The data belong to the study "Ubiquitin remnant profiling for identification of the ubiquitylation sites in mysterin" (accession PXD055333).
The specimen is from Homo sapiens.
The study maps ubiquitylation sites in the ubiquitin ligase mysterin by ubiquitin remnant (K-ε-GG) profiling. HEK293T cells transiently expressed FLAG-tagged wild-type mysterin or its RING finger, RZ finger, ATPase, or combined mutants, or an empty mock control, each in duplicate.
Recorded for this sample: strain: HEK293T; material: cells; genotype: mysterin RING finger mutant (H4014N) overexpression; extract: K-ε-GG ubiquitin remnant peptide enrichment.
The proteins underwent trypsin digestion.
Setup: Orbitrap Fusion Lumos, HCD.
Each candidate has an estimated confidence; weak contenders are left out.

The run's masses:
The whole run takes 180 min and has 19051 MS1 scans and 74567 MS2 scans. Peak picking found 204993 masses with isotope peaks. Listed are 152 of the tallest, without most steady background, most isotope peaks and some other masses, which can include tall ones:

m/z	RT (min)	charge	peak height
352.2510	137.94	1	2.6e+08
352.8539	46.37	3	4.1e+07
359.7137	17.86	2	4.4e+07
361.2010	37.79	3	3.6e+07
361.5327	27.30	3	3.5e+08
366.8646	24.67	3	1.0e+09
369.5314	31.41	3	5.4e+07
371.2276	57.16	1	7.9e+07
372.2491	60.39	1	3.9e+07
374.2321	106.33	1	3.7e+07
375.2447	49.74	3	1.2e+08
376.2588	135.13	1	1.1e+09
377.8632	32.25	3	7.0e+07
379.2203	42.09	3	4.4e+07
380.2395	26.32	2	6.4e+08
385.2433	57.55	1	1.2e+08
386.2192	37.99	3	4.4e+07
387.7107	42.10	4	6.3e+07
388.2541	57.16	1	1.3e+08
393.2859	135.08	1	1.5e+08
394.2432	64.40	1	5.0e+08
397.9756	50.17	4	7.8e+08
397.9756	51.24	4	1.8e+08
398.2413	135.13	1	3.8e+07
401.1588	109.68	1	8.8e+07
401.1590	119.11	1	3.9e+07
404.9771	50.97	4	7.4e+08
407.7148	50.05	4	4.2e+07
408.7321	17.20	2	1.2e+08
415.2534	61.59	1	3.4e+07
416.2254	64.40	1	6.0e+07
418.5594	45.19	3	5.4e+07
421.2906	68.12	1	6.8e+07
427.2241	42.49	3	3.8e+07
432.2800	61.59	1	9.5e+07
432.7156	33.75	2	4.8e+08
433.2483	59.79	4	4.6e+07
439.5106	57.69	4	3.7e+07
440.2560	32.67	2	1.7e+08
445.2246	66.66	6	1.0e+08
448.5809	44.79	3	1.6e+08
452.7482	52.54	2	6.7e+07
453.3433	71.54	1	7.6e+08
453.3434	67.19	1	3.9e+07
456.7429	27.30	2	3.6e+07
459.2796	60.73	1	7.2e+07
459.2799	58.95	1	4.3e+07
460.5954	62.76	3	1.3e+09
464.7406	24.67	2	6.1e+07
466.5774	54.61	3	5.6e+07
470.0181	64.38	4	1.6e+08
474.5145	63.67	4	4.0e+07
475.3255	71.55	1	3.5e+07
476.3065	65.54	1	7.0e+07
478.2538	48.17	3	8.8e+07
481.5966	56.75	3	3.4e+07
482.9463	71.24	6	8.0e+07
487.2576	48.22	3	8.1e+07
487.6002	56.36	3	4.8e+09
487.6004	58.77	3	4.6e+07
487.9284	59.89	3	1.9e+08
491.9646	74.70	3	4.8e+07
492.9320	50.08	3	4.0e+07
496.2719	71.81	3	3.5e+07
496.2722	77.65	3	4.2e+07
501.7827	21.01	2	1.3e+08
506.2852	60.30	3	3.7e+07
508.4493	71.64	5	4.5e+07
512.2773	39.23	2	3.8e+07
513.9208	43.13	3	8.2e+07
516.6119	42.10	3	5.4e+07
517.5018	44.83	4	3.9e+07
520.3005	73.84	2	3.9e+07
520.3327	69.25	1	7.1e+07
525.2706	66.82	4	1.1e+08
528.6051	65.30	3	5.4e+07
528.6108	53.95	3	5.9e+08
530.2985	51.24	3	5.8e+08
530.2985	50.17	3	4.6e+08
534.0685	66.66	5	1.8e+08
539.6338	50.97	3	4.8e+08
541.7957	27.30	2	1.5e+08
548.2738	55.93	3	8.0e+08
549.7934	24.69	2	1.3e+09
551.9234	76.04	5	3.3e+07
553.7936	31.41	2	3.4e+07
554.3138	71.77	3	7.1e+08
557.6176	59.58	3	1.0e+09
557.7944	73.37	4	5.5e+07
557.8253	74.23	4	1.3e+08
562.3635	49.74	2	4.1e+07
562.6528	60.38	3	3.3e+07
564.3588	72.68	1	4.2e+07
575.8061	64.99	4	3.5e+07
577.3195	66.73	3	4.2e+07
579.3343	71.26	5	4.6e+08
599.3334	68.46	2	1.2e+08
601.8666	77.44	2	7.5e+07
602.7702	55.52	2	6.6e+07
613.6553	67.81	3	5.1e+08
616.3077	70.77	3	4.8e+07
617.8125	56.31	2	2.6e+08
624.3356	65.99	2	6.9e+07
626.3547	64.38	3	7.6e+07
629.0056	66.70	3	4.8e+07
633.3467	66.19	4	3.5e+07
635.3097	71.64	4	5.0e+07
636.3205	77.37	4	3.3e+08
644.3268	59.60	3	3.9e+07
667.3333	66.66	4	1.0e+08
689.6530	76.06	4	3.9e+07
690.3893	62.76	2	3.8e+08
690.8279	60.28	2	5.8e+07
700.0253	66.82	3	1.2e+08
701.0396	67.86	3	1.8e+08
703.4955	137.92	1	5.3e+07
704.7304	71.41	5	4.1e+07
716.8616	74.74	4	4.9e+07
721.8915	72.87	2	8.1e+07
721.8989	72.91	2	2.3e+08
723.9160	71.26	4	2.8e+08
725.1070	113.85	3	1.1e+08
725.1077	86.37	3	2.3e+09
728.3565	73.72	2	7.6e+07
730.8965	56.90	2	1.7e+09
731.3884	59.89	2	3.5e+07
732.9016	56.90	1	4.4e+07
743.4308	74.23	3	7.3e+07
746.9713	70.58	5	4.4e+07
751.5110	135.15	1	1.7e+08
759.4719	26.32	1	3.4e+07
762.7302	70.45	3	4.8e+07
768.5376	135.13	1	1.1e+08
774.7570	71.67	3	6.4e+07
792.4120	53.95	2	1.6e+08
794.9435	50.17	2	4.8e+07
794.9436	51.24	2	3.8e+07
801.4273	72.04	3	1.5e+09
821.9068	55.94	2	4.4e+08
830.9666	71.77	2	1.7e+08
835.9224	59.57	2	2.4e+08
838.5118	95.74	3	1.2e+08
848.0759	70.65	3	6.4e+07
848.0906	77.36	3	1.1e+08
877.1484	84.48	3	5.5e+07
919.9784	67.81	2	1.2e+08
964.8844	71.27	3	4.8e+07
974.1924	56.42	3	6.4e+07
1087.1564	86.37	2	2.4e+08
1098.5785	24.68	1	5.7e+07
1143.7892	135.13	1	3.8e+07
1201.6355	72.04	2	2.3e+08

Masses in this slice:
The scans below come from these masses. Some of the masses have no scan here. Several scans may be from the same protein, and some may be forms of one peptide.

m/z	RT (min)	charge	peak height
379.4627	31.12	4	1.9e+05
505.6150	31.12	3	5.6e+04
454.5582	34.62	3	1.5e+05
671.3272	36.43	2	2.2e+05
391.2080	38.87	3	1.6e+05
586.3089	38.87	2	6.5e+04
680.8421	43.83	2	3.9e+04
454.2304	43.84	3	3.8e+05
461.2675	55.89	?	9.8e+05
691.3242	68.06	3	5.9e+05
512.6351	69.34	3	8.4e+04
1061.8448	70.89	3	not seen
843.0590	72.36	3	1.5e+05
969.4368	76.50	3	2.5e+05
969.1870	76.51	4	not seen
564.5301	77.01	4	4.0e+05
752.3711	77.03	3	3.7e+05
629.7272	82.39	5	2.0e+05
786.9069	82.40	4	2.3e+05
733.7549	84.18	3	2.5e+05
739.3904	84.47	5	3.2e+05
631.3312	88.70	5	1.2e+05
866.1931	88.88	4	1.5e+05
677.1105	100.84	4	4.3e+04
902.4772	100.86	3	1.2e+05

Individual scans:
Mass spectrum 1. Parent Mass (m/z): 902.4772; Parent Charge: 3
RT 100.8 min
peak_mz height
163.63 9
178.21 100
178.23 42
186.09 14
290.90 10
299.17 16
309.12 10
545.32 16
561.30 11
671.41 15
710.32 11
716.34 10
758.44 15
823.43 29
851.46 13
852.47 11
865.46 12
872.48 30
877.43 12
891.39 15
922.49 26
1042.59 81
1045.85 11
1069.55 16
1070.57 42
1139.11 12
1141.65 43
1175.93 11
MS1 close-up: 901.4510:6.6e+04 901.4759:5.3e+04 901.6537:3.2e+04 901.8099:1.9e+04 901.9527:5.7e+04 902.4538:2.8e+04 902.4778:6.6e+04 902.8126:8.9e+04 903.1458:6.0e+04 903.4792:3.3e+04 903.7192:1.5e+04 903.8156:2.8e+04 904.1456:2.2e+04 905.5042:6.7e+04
Candidate sequences: {"GTTEEMK(gg)YVLGQLVGLNSPNSILK": "strong"}
From: Dual specificity protein kinase TTK (TTK, P33981)
Ions assigned: 671.41 = y6, 758.44 = y7, 872.48 = y8, 1042.59 = y10, 1141.65 = y11, 891.39 = b7, 823.43 = b14-H2O++, 299.17 = LGQ internal

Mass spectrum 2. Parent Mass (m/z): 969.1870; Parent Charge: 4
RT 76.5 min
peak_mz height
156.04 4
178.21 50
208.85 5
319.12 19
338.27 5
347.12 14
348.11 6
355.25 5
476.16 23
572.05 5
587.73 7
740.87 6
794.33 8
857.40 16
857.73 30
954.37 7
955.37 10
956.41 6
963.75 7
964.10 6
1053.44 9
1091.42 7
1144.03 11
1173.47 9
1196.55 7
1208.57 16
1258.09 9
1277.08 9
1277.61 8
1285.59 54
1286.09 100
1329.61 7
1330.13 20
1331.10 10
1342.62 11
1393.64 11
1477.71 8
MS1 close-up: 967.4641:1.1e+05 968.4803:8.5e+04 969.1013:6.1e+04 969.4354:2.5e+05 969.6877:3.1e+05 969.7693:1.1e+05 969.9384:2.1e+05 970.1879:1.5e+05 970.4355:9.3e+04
Candidate sequences: {"C(cam)WEVQDSGQTIPK(gg)AQQMHTGPVLDVC(cam)WSDDGSK": "weak"}
From: mRNA export factor RAE1 (RAE1, P78406), if the peptide is right
Ions assigned: 794.33 = y7, 954.37 = y8, 1053.44 = y9, 1285.59 = y22++, 857.40 = y22+++, 347.12 = b2, 476.16 = b3, 1277.08 = y22-NH3++, 1173.47 = b10-H2O, 319.12 = a2, 857.73 = y22+++ isotope, 1286.09 = y22++ isotope

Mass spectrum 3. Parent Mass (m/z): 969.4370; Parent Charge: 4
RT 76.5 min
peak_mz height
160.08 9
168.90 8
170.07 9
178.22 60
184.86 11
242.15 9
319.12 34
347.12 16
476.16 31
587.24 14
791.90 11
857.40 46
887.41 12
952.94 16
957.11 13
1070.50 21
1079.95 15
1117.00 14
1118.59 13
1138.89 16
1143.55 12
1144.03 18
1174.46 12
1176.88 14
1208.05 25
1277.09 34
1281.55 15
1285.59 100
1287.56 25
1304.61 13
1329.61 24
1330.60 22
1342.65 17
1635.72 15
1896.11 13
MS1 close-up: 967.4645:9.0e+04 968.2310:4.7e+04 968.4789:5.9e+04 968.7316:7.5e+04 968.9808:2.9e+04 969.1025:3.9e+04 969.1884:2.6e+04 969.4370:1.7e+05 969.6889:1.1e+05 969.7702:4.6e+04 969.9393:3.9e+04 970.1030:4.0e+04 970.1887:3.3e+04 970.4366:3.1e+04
Candidate sequences: {"C(cam)WEVQDSGQTIPK(gg)AQQMHTGPVLDVC(cam)WSDDGSK selected as M+1": "weak"}
From: mRNA export factor RAE1 (RAE1, P78406), if the peptide is right
Ions assigned: 1281.55 = y11, 1635.72 = y15, 1285.59 = y22++, 857.40 = y22+++, 347.12 = b2, 476.16 = b3, 1277.09 = y22-NH3++, 1174.46 = b10-NH3, 319.12 = a2

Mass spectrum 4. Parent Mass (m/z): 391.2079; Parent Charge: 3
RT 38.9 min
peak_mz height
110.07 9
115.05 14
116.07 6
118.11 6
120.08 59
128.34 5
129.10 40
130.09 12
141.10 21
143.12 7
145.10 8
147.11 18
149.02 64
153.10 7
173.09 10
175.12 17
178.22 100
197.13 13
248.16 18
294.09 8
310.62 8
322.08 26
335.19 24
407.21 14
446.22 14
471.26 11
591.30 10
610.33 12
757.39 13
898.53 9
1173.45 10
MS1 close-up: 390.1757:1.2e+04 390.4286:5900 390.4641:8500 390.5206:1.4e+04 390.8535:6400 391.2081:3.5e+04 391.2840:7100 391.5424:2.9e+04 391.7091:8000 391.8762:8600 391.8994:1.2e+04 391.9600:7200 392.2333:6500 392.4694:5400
Candidate sequences: {"ATK(gg)FFQSTK": "strong"}
From: Pre-mRNA-processing-splicing factor 8 (PRPF8, Q6P2Q9)
Ions assigned: 147.11 = y1, 248.16 = y2, 335.19 = y3, 610.33 = y5, 757.39 = y6, 173.09 = b2, 129.10 = y1-H2O, 130.09 = y1-NH3, 116.07 = y2-NH3++, 446.22 = y4-NH3, 145.10 = a2, 120.08 = immonium F

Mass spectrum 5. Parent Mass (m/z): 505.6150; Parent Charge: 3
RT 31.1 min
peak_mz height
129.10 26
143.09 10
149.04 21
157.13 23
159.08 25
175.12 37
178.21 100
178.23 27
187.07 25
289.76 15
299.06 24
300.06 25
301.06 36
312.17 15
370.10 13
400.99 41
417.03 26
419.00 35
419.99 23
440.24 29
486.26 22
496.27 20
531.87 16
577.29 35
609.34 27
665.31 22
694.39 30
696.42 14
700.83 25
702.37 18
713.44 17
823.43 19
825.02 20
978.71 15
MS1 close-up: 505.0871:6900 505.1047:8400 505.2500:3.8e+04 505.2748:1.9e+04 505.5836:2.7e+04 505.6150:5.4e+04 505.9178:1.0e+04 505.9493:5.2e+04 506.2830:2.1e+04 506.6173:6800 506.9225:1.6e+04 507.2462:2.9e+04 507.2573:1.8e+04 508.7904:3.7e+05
Candidate sequences: {"RIESPLK(gg)HQHR": "very strong"}
From: mRNA export factor RAE1 (RAE1, P78406)
Ions assigned: 175.12 = y1, 312.17 = y2, 440.24 = y3, 577.29 = y4, 486.26 = b4

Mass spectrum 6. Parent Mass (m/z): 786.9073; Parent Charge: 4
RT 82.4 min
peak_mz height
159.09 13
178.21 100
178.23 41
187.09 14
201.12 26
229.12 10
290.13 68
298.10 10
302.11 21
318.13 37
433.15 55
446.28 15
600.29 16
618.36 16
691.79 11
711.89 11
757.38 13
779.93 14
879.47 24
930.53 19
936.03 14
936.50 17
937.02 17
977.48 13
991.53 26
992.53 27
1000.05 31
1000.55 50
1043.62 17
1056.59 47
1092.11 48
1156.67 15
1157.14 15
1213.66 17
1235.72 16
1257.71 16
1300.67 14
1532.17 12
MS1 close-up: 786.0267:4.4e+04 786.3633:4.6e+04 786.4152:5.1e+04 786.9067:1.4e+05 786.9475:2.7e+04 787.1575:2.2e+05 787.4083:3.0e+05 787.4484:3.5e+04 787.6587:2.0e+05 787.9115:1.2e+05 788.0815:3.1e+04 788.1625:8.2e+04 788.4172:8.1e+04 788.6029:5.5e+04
Candidate sequences: {"MWDLSSNQAIQIAQHDAPVK(gg)TIHWIK": "strong"}
From: mRNA export factor RAE1 (RAE1, P78406)
Ions assigned: 446.28 = y3, 1235.72 = y9, 618.36 = y9++, 779.93 = y12++, 879.47 = y14++, 1000.05 = y16++, 1056.59 = y17++, 1092.11 = y18++, 318.13 = b2, 433.15 = b3, 991.53 = y16-NH3++, 290.13 = a2, 201.12 = LS internal, 229.12 = DL internal, 302.11 = WD internal, 159.09 = immonium W, 1000.55 = y16++ isotope

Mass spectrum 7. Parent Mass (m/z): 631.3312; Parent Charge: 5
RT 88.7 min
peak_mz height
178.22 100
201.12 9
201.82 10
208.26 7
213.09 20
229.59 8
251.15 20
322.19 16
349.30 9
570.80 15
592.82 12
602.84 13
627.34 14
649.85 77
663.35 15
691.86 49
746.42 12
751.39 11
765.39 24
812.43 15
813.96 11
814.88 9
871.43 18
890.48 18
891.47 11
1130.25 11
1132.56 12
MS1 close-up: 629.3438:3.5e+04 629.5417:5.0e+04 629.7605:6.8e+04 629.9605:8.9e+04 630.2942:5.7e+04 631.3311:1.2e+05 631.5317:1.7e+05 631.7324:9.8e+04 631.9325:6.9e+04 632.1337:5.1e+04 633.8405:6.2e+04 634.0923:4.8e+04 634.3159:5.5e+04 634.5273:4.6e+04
Candidate sequences: {"LHAIIDPNHEIEFPDIPEK(gg)DLQDVLK": "moderate", "LHAIIDPNHEIEFPDIPEKDLQDVLK(gg)": "very weak"}
From: Dual specificity protein kinase TTK (TTK, P33981)
Ions assigned for the leading candidate: 649.85 = y10++, 812.43 = y13++, 251.15 = b2, 322.19 = b3, 570.80 = b10++, 627.34 = b11++, 691.86 = b12++, 765.39 = b13++, 871.43 = b15++, 213.09 = DP internal

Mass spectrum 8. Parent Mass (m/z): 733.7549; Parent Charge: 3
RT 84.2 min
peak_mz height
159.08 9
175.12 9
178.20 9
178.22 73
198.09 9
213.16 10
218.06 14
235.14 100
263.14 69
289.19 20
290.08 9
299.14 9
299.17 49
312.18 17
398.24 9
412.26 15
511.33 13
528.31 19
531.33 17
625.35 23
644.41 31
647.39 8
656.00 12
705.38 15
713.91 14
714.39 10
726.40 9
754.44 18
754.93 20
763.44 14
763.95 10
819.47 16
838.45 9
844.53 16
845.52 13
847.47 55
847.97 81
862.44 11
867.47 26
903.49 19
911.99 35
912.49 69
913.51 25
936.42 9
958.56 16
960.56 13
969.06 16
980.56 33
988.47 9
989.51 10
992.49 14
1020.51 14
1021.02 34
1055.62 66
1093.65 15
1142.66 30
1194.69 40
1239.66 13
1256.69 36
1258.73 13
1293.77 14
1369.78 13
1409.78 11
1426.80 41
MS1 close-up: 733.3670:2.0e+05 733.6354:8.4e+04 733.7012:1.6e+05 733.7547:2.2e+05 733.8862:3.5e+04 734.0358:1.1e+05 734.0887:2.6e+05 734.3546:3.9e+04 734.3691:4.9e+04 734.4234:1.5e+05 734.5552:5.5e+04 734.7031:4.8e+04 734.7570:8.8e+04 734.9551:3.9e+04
Candidate sequences: {"YVLGQLVGLNSPNSILK(gg)AAK": "very strong"}
From: Dual specificity protein kinase TTK (TTK, P33981)
Ions assigned: 289.19 = y3, 531.33 = y4, 644.41 = y5, 844.53 = y7, 958.56 = y8, 1055.62 = y9, 528.31 = y9++, 1142.66 = y10, 1256.69 = y11, 1369.78 = y12, 1426.80 = y13, 713.91 = y13++, 763.44 = y14++, 969.06 = y18++, 263.14 = b2, 1239.66 = y11-NH3, 1409.78 = y13-NH3, 705.38 = y13-NH3++, 754.44 = y14-H2O++, 754.93 = y14-NH3++, 960.56 = y18-NH3++, 235.14 = a2, 213.16 = VL internal, 299.14 = NSP internal, 299.17 = LGQ internal, 398.24 = VLGQ internal, 412.26 = LGQL internal

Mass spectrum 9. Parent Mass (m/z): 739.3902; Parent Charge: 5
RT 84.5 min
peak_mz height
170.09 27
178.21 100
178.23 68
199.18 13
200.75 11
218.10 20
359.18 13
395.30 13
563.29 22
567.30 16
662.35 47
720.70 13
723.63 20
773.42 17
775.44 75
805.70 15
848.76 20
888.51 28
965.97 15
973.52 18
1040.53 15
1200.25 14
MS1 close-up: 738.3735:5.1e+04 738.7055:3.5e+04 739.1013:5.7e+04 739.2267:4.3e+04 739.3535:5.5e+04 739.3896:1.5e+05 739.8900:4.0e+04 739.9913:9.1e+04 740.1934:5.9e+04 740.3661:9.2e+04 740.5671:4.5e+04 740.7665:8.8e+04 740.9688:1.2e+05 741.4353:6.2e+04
Candidate sequences: {"NMLEAVHTIHQHGIVHSDLK(gg)PANFLIVDGMLK selected as M+1": "weak"}
From: Dual specificity protein kinase TTK (TTK, P33981), if the peptide is right
Ions assigned: 563.29 = y5, 662.35 = y6, 775.44 = y7, 888.51 = y8, 359.18 = b3, 218.10 = a2

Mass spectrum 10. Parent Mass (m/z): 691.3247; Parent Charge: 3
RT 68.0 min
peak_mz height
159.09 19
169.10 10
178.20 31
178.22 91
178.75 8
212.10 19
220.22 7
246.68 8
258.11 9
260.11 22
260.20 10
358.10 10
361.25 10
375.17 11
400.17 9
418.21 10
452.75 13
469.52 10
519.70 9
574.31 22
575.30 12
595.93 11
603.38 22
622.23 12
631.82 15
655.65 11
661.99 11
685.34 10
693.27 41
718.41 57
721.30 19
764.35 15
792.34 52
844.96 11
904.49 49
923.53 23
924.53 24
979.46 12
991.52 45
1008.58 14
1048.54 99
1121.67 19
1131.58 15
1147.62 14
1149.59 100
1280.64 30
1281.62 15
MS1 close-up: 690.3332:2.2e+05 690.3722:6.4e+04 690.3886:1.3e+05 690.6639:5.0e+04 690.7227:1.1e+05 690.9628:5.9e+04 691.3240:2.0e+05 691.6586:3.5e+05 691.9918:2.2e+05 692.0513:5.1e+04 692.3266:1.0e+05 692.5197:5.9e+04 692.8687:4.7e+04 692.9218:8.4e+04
Candidate sequences: {"APNYSC(cam)VMTGSWDK(gg)TLK": "very strong"}
From: mRNA export factor RAE1 (RAE1, P78406)
Ions assigned: 260.20 = y2, 361.25 = y3, 603.38 = y4, 718.41 = y5, 904.49 = y6, 452.75 = y6++, 991.52 = y7, 1048.54 = y8, 1149.59 = y9, 575.30 = y9++, 1280.64 = y10, 169.10 = b2, 693.27 = b6, 792.34 = b7, 1131.58 = y9-H2O, 631.82 = y10-H2O++, 764.35 = a7, 212.10 = PN internal, 260.11 = C(cam)V internal, 375.17 = PNY internal, 622.23 = PNYSC(cam) internal, 721.30 = PNYSC(cam)V internal, 159.09 = immonium W

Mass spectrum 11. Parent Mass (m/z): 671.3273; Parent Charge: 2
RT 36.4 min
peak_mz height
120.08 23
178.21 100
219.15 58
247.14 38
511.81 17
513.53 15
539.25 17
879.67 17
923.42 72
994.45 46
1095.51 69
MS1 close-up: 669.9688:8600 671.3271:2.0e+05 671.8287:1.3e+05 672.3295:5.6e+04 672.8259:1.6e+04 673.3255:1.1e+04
Candidate sequences: {"VFTASC(cam)DK(gg)TAK": "moderate", "VFTASC(cam)DKTAK(gg)": "very weak"}
From: mRNA export factor RAE1 (RAE1, P78406)
Ions assigned for the leading candidate: 923.42 = y7, 994.45 = y8, 1095.51 = y9, 247.14 = b2, 539.25 = y9-H2O++, 219.15 = a2, 120.08 = immonium F

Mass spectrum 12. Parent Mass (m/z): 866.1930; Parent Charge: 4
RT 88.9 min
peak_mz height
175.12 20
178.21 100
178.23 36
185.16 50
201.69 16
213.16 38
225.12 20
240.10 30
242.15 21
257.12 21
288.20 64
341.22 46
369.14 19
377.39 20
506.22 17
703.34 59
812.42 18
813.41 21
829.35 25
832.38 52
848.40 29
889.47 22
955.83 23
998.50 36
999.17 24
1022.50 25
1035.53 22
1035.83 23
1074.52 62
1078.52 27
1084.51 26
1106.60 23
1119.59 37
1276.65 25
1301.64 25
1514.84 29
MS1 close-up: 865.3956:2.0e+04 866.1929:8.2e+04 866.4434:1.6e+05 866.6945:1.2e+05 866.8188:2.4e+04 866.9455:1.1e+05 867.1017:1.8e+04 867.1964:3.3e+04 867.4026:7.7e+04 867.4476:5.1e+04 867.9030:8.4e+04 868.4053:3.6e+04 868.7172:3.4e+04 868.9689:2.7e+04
Candidate sequences: {"VLQQEAEIDSIHQLVVGATENIK(gg)EGNEDIR": "strong"}
From: Syntaxin-18 (STX18, Q9P2W9)
Ions assigned: 175.12 = y1, 288.20 = y2, 703.34 = y6, 832.38 = y7, 1074.52 = y8, 1301.64 = y10, 998.50 = y26+++, 213.16 = b2, 341.22 = b3, 185.16 = a2

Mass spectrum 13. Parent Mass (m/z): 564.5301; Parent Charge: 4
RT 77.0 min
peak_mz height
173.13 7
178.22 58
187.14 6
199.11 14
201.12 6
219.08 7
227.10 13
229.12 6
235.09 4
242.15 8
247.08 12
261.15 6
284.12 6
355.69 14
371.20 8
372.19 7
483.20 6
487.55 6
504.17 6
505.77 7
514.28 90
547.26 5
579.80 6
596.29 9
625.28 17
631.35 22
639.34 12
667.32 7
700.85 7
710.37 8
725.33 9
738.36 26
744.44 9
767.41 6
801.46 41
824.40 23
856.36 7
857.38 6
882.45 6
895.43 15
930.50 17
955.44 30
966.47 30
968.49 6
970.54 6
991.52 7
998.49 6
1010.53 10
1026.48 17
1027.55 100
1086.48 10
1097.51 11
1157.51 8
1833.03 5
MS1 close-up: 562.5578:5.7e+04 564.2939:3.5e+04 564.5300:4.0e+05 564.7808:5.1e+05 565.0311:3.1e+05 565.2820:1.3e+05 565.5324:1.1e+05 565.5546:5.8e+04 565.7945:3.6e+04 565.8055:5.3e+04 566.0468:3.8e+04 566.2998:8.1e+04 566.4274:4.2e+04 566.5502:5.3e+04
Candidate sequences: {"AAVMHDILDMMPEGIK(gg)QNK": "very strong"}
From: Pre-mRNA-processing-splicing factor 8 (PRPF8, Q6P2Q9)
Ions assigned: 261.15 = y2, 631.35 = y4, 744.44 = y5, 801.46 = y6, 930.50 = y7, 1027.55 = y8, 514.28 = y8++, 579.80 = y9++, 242.15 = b3, 625.28 = b6, 738.36 = b7, 966.47 = b9, 1097.51 = b10, 371.20 = y3-H2O, 372.19 = y3-NH3, 1010.53 = y8-NH3, 505.77 = y8-NH3++, 710.37 = a7, 199.11 = PE-CO internal, 201.12 = DI-CO internal, 219.08 = DM-CO internal, 227.10 = PE internal, 229.12 = DI internal, 247.08 = DM internal, 284.12 = PEG internal, 767.41 = PEGIK(gg)Q internal

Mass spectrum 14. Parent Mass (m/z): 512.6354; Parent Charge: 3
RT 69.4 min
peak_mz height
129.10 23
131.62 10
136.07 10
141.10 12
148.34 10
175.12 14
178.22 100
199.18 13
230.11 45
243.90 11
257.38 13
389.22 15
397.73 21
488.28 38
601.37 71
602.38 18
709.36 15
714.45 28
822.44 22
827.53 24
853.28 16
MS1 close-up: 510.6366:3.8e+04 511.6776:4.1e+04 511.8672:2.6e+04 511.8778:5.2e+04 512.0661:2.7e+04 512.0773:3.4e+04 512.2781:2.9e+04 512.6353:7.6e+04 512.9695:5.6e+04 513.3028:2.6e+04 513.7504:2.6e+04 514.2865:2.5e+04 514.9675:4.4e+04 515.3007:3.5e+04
Candidate sequences: {"HDTK(gg)LLILALER": "strong"}
From: Pre-mRNA-processing-splicing factor 8 (PRPF8, Q6P2Q9)
Ions assigned: 175.12 = y1, 488.28 = y4, 601.37 = y5, 714.45 = y6, 827.53 = y7, 709.36 = b5, 822.44 = b6

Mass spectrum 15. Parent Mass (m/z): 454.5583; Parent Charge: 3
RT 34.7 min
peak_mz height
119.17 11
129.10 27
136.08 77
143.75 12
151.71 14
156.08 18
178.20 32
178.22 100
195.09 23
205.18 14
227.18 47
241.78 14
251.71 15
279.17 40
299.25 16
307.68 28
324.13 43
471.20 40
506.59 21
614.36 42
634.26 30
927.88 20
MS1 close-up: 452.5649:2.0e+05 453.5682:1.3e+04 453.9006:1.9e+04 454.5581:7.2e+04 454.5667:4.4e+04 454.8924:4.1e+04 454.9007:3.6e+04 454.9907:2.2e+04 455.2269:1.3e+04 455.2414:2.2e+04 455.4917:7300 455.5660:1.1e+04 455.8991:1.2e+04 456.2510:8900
Candidate sequences: {"GHEFYNPQK(gg)K": "strong"}
From: mRNA export factor RAE1 (RAE1, P78406)
Ions assigned: 614.36 = y4, 307.68 = y4++, 195.09 = b2, 324.13 = b3, 471.20 = b4, 634.26 = b5, 129.10 = y1-H2O, 136.08 = immonium Y

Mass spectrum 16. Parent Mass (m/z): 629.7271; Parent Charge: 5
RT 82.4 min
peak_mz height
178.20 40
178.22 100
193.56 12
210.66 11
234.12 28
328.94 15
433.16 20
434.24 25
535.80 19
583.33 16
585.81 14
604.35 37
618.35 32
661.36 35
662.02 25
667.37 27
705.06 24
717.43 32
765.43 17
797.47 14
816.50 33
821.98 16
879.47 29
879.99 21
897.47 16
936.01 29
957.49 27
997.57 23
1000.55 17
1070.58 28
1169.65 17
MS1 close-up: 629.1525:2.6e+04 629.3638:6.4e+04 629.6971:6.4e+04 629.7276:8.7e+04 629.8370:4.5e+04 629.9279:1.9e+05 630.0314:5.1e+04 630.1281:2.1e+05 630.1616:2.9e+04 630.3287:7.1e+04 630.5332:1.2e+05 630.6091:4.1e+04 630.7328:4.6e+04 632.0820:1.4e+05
Candidate sequences: {"MWDLSSNQAIQIAQHDAPVK(gg)TIHWIK": "weak"}
From: mRNA export factor RAE1 (RAE1, P78406), if the peptide is right
Ions assigned: 583.33 = y4, 797.47 = y6, 879.47 = y14++, 936.01 = y15++, 433.16 = b3

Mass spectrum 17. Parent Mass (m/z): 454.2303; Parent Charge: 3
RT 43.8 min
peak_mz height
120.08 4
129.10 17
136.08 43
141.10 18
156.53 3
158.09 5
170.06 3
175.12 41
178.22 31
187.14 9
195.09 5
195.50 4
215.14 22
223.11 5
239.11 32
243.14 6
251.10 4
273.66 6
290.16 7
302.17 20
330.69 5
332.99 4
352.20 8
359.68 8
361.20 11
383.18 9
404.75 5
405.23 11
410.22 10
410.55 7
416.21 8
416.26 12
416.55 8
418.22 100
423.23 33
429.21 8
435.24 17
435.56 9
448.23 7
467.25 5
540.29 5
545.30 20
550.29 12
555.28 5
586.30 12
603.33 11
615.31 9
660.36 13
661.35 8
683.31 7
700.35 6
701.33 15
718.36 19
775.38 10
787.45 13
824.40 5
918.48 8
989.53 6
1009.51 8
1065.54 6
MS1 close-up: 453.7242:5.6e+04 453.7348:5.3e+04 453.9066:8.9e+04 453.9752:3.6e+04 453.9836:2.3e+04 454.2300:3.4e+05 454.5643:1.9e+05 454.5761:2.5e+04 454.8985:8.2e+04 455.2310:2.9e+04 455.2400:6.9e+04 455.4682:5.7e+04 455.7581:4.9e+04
Candidate sequences: {"HTLAYDK(gg)GWR": "very strong"}
From: Pre-mRNA-processing-splicing factor 8 (PRPF8, Q6P2Q9)
Ions assigned: 175.12 = y1, 361.20 = y2, 418.22 = y3, 660.36 = y4, 330.69 = y4++, 775.38 = y5, 239.11 = b2, 352.20 = b3, 423.23 = b4, 586.30 = b5, 701.33 = b6, 158.09 = y1-NH3, 405.23 = b4-H2O, 683.31 = b6-H2O, 448.23 = precursor-H2O+++, 187.14 = TL-CO internal, 215.14 = TL internal, 136.08 = immonium Y

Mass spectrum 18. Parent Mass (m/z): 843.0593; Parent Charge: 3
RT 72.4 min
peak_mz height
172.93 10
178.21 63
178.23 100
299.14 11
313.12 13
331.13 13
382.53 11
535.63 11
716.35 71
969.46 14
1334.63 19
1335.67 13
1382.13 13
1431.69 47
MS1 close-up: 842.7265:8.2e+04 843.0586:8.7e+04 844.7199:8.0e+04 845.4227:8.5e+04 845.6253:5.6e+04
Candidate sequences: {"DSQVGTVNYMPPEAIK(gg)DMSSSR selected as M+1": "weak"}
From: Dual specificity protein kinase TTK (TTK, P33981), if the peptide is right
Ions assigned: 1334.63 = y11, 1431.69 = y12, 716.35 = y12++, 331.13 = b3, 313.12 = b3-H2O

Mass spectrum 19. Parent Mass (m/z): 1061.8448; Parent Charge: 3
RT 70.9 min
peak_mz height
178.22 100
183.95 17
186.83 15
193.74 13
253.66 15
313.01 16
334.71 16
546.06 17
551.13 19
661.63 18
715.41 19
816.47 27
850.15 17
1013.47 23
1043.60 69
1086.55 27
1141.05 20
Candidate sequences: {"QGPSSGNVSAQPEEDEEDLGIGGLTGK(gg)QLR selected as M+1": "weak"}
From: Gamma-tubulin complex component 4 (TUBGCP4, Q9UGJ1), if the peptide is right
Ions assigned: 715.41 = y5, 816.47 = y6, 1043.60 = y9, 1013.47 = b11, 1141.05 = y20-NH3++

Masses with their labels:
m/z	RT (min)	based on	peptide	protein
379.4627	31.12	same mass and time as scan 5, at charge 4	RIESPLK(gg)HQHR	RAE1
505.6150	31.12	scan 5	RIESPLK(gg)HQHR	RAE1
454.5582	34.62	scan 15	GHEFYNPQK(gg)K	RAE1
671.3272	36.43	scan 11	VFTASC(cam)DK(gg)TAK (site uncertain)	RAE1
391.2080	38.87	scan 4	ATK(gg)FFQSTK	PRPF8
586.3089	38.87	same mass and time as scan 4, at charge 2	ATK(gg)FFQSTK	PRPF8
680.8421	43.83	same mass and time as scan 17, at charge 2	HTLAYDK(gg)GWR	PRPF8
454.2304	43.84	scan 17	HTLAYDK(gg)GWR	PRPF8
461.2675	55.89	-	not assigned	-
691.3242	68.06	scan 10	APNYSC(cam)VMTGSWDK(gg)TLK	RAE1
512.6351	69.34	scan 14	HDTK(gg)LLILALER	PRPF8
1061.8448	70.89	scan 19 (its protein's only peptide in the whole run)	QGPSSGNVSAQPEEDEEDLGIGGLTGK(gg)QLR selected as M+1 (uncertain)	TUBGCP4, if the peptide is right (rests on one peptide)
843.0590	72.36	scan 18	DSQVGTVNYMPPEAIK(gg)DMSSSR selected as M+1 (uncertain)	TTK, if the peptide is right
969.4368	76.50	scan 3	C(cam)WEVQDSGQTIPK(gg)AQQMHTGPVLDVC(cam)WSDDGSK selected as M+1 (uncertain)	RAE1, if the peptide is right
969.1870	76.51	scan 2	C(cam)WEVQDSGQTIPK(gg)AQQMHTGPVLDVC(cam)WSDDGSK (uncertain)	RAE1, if the peptide is right
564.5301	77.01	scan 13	AAVMHDILDMMPEGIK(gg)QNK	PRPF8
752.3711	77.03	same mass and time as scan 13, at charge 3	AAVMHDILDMMPEGIK(gg)QNK	PRPF8
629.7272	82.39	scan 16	MWDLSSNQAIQIAQHDAPVK(gg)TIHWIK (uncertain)	RAE1, if the peptide is right
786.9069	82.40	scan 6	MWDLSSNQAIQIAQHDAPVK(gg)TIHWIK	RAE1
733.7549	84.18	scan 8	YVLGQLVGLNSPNSILK(gg)AAK	TTK
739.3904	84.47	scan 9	NMLEAVHTIHQHGIVHSDLK(gg)PANFLIVDGMLK selected as M+1 (uncertain)	TTK, if the peptide is right
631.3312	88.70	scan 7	LHAIIDPNHEIEFPDIPEK(gg)DLQDVLK (site uncertain)	TTK
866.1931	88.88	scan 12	VLQQEAEIDSIHQLVVGATENIK(gg)EGNEDIR	STX18
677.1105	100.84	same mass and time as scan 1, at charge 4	GTTEEMK(gg)YVLGQLVGLNSPNSILK	TTK
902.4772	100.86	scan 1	GTTEEMK(gg)YVLGQLVGLNSPNSILK	TTK

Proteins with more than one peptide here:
- Scans 1, 7 and 8: 3 peptides of Dual specificity protein kinase TTK (TTK, P33981). These scans cover residues 744-769 and 804-830 of its 857 residues. Scans 9 and 18 may belong here too.
- Scans 4, 13, 14 and 17: 4 peptides of Pre-mRNA-processing-splicing factor 8 (PRPF8, Q6P2Q9). These scans cover residues 478-486, 687-705, 834-845 and 1428-1437 of its 2335 residues.
- Scans 5, 6, 10, 11 and 15: 5 peptides of mRNA export factor RAE1 (RAE1, P78406). These scans cover residues 101-154, 206-216 and 341-350 of its 368 residues. Scans 2, 3 and 16 may belong here too.